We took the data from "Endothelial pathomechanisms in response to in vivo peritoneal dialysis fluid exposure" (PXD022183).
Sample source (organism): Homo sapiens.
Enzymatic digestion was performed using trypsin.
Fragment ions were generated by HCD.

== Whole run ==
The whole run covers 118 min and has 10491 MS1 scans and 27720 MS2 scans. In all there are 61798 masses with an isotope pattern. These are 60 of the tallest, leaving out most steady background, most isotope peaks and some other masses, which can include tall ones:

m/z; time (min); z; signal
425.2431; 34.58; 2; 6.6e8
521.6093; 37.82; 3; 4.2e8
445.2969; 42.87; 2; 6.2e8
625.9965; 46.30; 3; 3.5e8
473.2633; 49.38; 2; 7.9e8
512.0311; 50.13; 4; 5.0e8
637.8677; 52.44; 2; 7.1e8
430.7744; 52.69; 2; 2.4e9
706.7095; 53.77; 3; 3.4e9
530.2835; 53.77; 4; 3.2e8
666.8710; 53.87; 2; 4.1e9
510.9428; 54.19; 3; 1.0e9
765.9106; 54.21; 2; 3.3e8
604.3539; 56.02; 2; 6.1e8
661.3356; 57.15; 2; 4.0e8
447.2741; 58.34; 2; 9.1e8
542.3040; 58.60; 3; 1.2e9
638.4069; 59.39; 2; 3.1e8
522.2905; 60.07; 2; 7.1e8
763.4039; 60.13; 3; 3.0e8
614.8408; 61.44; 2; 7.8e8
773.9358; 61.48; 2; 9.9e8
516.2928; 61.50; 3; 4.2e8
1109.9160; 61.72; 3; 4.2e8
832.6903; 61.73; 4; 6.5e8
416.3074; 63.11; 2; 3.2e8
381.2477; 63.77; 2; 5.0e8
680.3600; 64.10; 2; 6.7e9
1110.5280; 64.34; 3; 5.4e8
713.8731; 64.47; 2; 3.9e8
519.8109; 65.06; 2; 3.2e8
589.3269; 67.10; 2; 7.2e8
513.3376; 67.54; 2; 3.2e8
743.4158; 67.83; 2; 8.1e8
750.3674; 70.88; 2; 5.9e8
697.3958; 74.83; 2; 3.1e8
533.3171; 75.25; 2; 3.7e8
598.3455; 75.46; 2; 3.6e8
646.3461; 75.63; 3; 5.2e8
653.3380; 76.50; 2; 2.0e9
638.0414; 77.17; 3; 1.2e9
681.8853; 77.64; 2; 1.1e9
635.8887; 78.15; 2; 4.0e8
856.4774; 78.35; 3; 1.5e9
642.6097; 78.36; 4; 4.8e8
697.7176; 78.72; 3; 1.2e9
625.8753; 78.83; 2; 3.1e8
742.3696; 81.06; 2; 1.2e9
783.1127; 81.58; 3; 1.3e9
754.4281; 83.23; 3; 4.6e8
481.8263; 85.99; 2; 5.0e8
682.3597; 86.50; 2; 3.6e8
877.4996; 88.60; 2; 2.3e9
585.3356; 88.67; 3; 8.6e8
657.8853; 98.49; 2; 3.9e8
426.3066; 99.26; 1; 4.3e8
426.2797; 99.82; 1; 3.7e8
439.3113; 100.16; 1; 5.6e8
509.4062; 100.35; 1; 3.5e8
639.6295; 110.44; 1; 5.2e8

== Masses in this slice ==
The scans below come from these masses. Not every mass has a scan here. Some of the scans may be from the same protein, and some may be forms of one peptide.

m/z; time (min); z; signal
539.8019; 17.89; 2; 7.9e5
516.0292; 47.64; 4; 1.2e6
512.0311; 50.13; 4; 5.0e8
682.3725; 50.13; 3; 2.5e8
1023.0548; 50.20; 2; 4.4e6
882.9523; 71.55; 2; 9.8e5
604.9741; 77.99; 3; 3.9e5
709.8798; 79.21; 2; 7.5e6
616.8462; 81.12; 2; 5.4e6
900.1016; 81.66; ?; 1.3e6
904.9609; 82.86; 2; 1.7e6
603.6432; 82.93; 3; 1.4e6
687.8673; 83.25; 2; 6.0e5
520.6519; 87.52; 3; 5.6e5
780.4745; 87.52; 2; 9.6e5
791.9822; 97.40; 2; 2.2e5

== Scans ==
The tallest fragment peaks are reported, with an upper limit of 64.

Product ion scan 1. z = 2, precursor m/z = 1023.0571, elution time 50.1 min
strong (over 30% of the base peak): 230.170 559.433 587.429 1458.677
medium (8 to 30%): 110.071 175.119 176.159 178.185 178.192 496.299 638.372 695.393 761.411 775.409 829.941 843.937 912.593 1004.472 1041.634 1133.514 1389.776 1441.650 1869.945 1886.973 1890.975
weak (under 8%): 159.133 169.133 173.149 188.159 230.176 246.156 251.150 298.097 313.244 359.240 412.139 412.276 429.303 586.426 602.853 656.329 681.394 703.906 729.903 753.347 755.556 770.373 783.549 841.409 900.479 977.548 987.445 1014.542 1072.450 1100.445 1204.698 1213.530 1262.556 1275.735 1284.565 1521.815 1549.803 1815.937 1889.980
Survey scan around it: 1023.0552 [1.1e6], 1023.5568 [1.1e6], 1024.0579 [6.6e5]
What each peak is:
- y1, 175.119
- y2, 246.156
- y3, 359.240
- y4, 496.299
- y5, 656.329
- y6, 770.373
- y7, 841.409
- y8, 1004.472
- y9, 1133.514
- y10, 1262.556
- y12, 1458.677
- b1, 587.429
- b3, 783.549
- b4, 912.593
- b5, 1041.634
- b6, 1204.698
- b6^2, 602.853
- b7, 1275.735
- b7^2, 638.372
- b8, 1389.776
- b8^2, 695.393
- b9, 1549.803
- b9^2, 775.409
- b10^2, 843.937
- b11^2, 900.479
- y6-NH3, 753.347
- y8-NH3, 987.445
- y12-NH3, 1441.650
- a1, 559.433
- a3, 755.556
- a9, 1521.815
- precursor-NH3^2, 1014.542
- HL internal, 251.150
- C(cam)H internal, 298.097
- NC(cam)H internal, 412.139
- immonium H, 110.071
- intact tag, 230.170
First choice: (tmt)-K(tmt)PVEEYANC(cam)HLAR 0.99

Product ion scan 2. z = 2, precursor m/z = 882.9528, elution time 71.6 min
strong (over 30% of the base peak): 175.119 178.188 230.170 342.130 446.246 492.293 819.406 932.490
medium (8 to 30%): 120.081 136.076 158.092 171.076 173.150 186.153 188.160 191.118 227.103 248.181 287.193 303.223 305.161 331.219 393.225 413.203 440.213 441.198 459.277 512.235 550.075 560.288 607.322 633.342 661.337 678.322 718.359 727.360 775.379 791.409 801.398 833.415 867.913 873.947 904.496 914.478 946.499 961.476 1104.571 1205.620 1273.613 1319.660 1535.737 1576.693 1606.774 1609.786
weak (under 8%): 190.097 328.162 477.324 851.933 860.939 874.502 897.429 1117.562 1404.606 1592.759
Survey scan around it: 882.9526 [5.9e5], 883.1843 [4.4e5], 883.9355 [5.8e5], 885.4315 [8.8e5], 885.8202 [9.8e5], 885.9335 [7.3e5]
What each peak is:
- y1, 175.119
- y3, 393.225
- y4, 492.293
- y5, 607.322
- y7, 833.415
- y8, 946.499
- y10, 1104.571
- y11, 1205.620
- y12, 1319.660
- b1, 331.219
- b2, 446.246
- b3, 560.288
- b4, 661.337
- b5, 718.359
- b6, 819.406
- b7, 932.490
- b10, 1273.613
- y1-NH3, 158.092
- y2-NH3, 305.161
- b6-H2O, 801.398
- b7-H2O, 914.478
- a1, 303.223
- a4, 633.342
- a6, 791.409
- a7, 904.496
- precursor-H2O^2, 873.947
- PE internal, 227.103
- PED internal, 342.130
- PEDV internal, 441.198
- PEDVA internal, 512.235
- immonium F, 120.081
- intact tag, 230.170
First choice: (tmt)-TDNTGTLPEDVAFR 0.99

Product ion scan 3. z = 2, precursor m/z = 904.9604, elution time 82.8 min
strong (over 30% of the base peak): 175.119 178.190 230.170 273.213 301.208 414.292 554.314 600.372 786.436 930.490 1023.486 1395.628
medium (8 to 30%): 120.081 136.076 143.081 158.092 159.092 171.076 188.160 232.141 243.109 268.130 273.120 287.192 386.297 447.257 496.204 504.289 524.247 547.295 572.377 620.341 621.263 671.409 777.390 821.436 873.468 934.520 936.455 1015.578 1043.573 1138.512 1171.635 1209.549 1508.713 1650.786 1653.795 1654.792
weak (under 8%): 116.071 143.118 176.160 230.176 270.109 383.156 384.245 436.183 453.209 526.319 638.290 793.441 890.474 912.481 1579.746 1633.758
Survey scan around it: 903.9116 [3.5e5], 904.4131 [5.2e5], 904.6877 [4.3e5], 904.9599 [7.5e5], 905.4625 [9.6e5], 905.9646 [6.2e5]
What each peak is:
- y1, 175.119
- y3, 453.209
- y4, 524.247
- y5, 638.290
- y8, 936.455
- y9, 1023.486
- y10, 1138.512
- y11, 1209.549
- y12, 1395.628
- y13, 1508.713
- b1, 301.208
- b2, 414.292
- b3, 600.372
- b4, 671.409
- b5, 786.436
- b6, 873.468
- b7, 930.490
- b8, 1043.573
- b9, 1171.635
- y1-NH3, 158.092
- y2-NH3, 273.120
- y3-NH3, 436.183
- y5-NH3, 621.263
- b7-H2O, 912.481
- a1, 273.213
- a2, 386.297
- a3, 572.377
- a8, 1015.578
- QN internal, 243.109
- immonium Y, 136.076
- immonium W, 159.092
- intact tag, 230.170
First choice: (tmt)-ALWADSGIQNAYDR 0.99

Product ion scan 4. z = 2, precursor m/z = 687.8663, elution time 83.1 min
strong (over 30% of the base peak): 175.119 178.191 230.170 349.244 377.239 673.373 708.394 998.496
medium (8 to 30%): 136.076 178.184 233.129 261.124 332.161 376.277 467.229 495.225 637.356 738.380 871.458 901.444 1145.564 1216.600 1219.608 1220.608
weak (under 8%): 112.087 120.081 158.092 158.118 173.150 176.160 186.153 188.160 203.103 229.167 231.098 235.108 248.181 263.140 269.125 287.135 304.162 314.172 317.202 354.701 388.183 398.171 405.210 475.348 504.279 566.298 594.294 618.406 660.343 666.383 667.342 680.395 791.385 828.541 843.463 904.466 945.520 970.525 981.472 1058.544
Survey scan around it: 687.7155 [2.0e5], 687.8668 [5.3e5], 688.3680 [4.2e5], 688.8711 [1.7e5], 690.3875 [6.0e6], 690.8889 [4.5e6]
What each peak is:
- y1, 175.119
- y2, 304.162
- y3, 405.210
- y4, 504.279
- y5, 667.342
- y6, 738.380
- y7, 901.444
- y8, 998.496
- b1, 377.239
- b3, 637.356
- b4, 708.394
- b5, 871.458
- b6, 970.525
- y1-NH3, 158.092
- y2-NH3, 287.135
- y3-NH3, 388.183
- y8-NH3, 981.472
- a1, 349.244
- a4, 680.395
- a5, 843.463
- TE-CO internal, 203.103
- TE internal, 231.098
- PY-CO internal, 233.129
- YA internal, 235.108
- PY internal, 261.124
- YV internal, 263.140
- PYA internal, 332.161
- YAY internal, 398.171
- PYAY internal, 495.225
- PYAYV internal, 594.294
- immonium R-NH3, 112.087
- immonium F, 120.081
- immonium Y, 136.076
- intact tag, 230.170
First choice: (tmt)-FPYAYVTER 0.99

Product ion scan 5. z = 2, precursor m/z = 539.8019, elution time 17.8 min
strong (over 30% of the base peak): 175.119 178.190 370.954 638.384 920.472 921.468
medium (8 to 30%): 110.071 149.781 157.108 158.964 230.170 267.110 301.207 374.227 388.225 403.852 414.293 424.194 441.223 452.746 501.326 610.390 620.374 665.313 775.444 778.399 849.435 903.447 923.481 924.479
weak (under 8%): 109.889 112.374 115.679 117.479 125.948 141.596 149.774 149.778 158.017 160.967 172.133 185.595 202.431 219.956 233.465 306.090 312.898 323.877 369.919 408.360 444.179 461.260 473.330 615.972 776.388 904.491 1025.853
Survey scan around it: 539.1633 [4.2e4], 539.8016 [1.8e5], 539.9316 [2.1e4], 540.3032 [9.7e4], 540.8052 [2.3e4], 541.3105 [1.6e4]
What each peak is:
- y1, 175.119
- y3, 441.223
- y5, 665.313
- y6, 778.399
- b1, 301.207
- b2, 414.293
- b3, 501.326
- b4, 638.384
- b5, 775.444
- b5^2, 388.225
- b6, 904.491
- b6^2, 452.746
- y1-H2O, 157.108
- y3-NH3, 424.194
- b4-H2O, 620.374
- a3, 473.330
- a4, 610.390
- immonium H, 110.071
- intact tag, 230.170
First choice: (tmt)-ALSHHER 0.98

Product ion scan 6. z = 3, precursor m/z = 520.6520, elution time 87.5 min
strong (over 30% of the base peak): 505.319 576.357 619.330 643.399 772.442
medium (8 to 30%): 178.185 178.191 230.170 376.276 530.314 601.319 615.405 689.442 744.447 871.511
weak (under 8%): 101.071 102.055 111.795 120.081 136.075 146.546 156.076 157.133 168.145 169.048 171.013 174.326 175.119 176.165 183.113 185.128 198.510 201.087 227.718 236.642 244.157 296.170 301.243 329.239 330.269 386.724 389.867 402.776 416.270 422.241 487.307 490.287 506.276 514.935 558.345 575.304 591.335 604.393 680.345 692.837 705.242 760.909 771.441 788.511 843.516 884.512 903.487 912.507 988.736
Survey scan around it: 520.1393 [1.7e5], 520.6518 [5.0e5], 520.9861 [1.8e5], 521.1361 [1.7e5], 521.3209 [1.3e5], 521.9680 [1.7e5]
What each peak is:
- y1, 376.276
- y2, 505.319
- y3, 576.357
- y4, 689.442
- y5, 788.511
- b1, 329.239
- b2, 416.270
- b4, 530.314
- b5, 643.399
- b6, 772.442
- b7, 871.511
- y2-H2O, 487.307
- y2-H2O^2, 244.157
- y3-H2O, 558.345
- a1, 301.243
- a5, 615.405
- a6, 744.447
- a7, 843.516
- LA-CO internal, 157.133
- LA internal, 185.128
- AE internal, 201.087
- immonium E, 102.055
- intact tag, 230.170
First choice: (tmt)-VSGGLEVLAEK(tmt) 0.99

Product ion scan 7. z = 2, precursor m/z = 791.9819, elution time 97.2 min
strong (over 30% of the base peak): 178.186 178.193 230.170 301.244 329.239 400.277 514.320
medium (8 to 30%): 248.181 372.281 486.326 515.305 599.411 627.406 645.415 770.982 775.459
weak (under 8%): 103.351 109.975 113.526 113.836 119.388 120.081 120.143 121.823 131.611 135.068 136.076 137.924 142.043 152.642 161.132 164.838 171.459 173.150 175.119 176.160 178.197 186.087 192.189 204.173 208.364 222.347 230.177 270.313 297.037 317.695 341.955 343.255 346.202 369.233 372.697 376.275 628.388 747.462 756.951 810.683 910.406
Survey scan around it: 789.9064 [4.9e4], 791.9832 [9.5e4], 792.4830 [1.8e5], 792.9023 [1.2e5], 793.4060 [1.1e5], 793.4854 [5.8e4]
What each peak is: none
First choice: unknown

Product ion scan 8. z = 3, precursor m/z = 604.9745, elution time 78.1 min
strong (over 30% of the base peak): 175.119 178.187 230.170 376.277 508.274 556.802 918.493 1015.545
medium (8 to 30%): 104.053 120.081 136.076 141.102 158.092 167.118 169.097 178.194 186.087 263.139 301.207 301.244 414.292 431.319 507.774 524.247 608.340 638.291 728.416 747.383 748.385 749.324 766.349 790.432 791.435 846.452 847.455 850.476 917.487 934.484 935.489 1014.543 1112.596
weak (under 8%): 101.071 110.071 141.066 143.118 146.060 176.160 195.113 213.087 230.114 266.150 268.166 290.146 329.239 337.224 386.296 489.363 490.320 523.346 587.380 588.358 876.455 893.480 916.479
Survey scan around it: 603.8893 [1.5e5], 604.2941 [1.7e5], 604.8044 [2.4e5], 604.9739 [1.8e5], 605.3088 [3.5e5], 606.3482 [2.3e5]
Compared with scan 3, the neutral mass is about 4.00 Da heavier. Recurring here: scan 3's b1, b2, y1, y4 and y5. Moved by the same mass: that scan's b5 to 790.432, b7 to 934.484.
What each peak is:
- y1, 175.119
- y2, 290.146
- y4, 524.247
- y5, 638.291
- y6, 766.349
- b1, 301.207
- b2, 414.292
- b5, 790.432
- b7, 934.484
- y1-NH3, 158.092
- y6-NH3, 749.324
- b7-H2O, 916.479
- a2, 386.296
- immonium Q, 101.071
- immonium Y, 136.076
- intact tag, 230.170
- b7 13C, 935.489
First choice: (tmt)-ALW(kyn)ADSGIQNAYDR 0.85; else something else 0.15

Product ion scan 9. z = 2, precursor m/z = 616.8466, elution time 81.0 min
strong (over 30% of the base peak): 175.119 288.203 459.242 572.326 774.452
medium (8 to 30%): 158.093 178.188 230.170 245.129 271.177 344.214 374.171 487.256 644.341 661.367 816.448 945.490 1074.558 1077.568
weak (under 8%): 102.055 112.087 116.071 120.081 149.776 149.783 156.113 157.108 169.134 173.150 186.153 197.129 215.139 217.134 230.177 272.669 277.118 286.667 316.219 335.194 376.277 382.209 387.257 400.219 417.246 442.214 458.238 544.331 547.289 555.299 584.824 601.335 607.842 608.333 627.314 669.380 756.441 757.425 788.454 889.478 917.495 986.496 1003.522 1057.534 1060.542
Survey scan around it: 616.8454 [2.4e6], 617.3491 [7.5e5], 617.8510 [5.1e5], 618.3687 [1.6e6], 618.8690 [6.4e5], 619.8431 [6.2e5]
What each peak is:
- y1, 175.119
- y2, 288.203
- y3, 417.246
- y5, 661.367
- y6, 774.452
- y7, 889.478
- b1, 344.214
- b2, 459.242
- b3, 572.326
- b4, 669.380
- b5, 816.448
- b6, 945.490
- y1-H2O, 157.108
- y1-NH3, 158.093
- y2-NH3, 271.177
- y3-NH3, 400.219
- y4-NH3, 547.289
- y5-NH3, 644.341
- y6-H2O, 756.441
- y6-NH3, 757.425
- b2-NH3, 442.214
- b3-NH3, 555.299
- a1, 316.219
- a3, 544.331
- a5, 788.454
- a6, 917.495
- precursor-H2O^2, 607.842
- precursor-NH3^2, 608.333
- PF-CO internal, 217.134
- PF internal, 245.129
- FE internal, 277.118
- PFE internal, 374.171
- IPFE internal, 487.256
- immonium E, 102.055
- immonium R-NH3, 112.087
- immonium F, 120.081
- intact tag, 230.170
First choice: (tmt)-NDIPFELR 0.99

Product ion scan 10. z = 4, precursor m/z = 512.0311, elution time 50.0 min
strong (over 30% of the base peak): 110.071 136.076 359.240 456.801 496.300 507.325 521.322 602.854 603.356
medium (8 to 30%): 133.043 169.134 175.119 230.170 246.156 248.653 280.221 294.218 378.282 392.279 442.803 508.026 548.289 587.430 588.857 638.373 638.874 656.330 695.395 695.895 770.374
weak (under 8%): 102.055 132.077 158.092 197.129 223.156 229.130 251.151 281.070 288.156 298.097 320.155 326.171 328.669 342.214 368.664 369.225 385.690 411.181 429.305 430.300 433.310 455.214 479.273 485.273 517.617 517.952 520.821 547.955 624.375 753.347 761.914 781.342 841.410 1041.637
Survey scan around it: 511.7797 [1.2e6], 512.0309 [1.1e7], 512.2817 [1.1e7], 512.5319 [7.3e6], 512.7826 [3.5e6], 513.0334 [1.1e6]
The same neutral mass as scan 1, in a different charge state and at about the same time. The peaks in common include that scan's b8^2, y1, y2, y3, y4, y5, y6 and y7.
What each peak is:
- y1, 175.119
- y2, 246.156
- y3, 359.240
- y4, 496.300
- y4^2, 248.653
- y5, 656.330
- y5^2, 328.669
- y6, 770.374
- y6^2, 385.690
- y7, 841.410
- b1, 587.430
- b1^2, 294.218
- b3^2, 392.279
- b4^2, 456.801
- b5, 1041.637
- b5^2, 521.322
- b6^2, 602.854
- b7^2, 638.373
- b8^2, 695.395
- y1-NH3, 158.092
- y2-NH3, 229.130
- y3-NH3, 342.214
- y4-NH3, 479.273
- y5-NH3^2, 320.155
- y6-NH3, 753.347
- PV-CO internal, 169.134
- PV internal, 197.129
- HL-CO internal, 223.156
- HL internal, 251.151
- C(cam)H internal, 298.097
- PVE internal, 326.171
- C(cam)HL internal, 411.181
- PVEE internal, 455.214
- immonium E, 102.055
- immonium H, 110.071
- immonium C(cam), 133.043
- immonium Y, 136.076
- intact tag, 230.170
- b6^2 13C, 603.356
- b7^2 13C, 638.874
- b8^2 13C, 695.895
First choice: (tmt)-K(tmt)PVEEYANC(cam)HLAR 0.99

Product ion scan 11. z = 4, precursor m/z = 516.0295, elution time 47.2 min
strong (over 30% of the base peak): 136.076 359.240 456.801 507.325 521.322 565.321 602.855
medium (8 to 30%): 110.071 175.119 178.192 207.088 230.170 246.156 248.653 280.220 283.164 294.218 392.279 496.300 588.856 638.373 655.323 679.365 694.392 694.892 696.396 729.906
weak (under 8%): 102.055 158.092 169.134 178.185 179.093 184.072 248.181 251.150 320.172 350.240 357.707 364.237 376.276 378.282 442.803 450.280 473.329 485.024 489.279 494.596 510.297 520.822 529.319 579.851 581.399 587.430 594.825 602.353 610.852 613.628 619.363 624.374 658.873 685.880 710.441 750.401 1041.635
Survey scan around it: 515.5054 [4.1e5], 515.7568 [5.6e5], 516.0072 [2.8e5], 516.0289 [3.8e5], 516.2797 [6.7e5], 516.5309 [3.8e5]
What each peak is: none
First choice: none found

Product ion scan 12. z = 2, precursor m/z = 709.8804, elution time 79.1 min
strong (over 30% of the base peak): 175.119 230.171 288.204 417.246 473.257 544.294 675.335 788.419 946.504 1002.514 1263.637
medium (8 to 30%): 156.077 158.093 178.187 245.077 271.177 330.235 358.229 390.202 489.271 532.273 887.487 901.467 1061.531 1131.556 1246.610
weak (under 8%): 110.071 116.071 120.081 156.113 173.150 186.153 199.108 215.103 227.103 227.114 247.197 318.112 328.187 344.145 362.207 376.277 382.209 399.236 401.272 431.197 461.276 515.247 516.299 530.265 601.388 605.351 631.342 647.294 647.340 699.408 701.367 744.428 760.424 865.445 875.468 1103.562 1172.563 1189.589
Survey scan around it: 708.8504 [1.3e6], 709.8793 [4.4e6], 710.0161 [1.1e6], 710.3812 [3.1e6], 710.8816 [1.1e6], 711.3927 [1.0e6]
What each peak is:
- y1, 175.119
- y2, 288.204
- y3, 417.246
- y4, 532.273
- y5, 631.342
- y6, 744.428
- y7, 875.468
- y8, 946.504
- y9, 1061.531
- b1, 358.229
- b2, 473.257
- b3, 544.294
- b4, 675.335
- b5, 788.419
- b6, 887.487
- b7, 1002.514
- b8, 1131.556
- y1-NH3, 158.093
- y2-NH3, 271.177
- y3-H2O, 399.236
- y4-NH3, 515.247
- a1, 330.235
- a3, 516.299
- a4, 647.340
- a5, 760.424
- a8, 1103.562
- precursor-NH3^2, 701.367
- VD internal, 215.103
- DE internal, 245.077
- DAM internal, 318.112
- LVD internal, 328.187
- VDE internal, 344.145
- DAML internal, 431.197
- intact tag, 230.171
First choice: (tmt)-QDAMLVDELR 0.99

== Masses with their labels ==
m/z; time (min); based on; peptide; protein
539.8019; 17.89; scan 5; (tmt)-ALSHHER; TF
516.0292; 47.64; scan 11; no label; -
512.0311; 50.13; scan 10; (tmt)-K(tmt)PVEEYANC(cam)HLAR; TF
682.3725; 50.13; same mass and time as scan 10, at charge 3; (tmt)-K(tmt)PVEEYANC(cam)HLAR; TF
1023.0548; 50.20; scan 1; (tmt)-K(tmt)PVEEYANC(cam)HLAR; TF
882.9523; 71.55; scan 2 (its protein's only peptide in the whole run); (tmt)-TDNTGTLPEDVAFR; NUDT19 (rests on one peptide)
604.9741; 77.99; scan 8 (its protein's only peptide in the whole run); (tmt)-ALW(kyn)ADSGIQNAYDR; GNA13 (rests on one peptide)
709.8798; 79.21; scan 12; (tmt)-QDAMLVDELR; EPX
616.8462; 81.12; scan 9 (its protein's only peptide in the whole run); (tmt)-NDIPFELR; GSTT1 (rests on one peptide)
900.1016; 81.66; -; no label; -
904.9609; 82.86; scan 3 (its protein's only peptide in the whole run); (tmt)-ALWADSGIQNAYDR; GNA13 (rests on one peptide)
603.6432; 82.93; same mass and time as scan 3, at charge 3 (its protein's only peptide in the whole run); (tmt)-ALWADSGIQNAYDR; GNA13 (rests on one peptide)
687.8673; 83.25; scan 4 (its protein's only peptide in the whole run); (tmt)-FPYAYVTER; SMG8 (rests on one peptide)
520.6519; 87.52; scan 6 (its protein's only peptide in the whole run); (tmt)-VSGGLEVLAEK(tmt); ANP32A (or a close relative) (rests on one peptide)
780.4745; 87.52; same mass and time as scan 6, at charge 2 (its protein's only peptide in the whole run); (tmt)-VSGGLEVLAEK(tmt); ANP32A (or a close relative) (rests on one peptide)
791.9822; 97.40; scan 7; no label; -

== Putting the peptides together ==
- Scans 1, 5 and 10: 2 peptides of Serotransferrin (TF, P02787). These scans cover residues 365-371 and 588-600 of its 698 residues.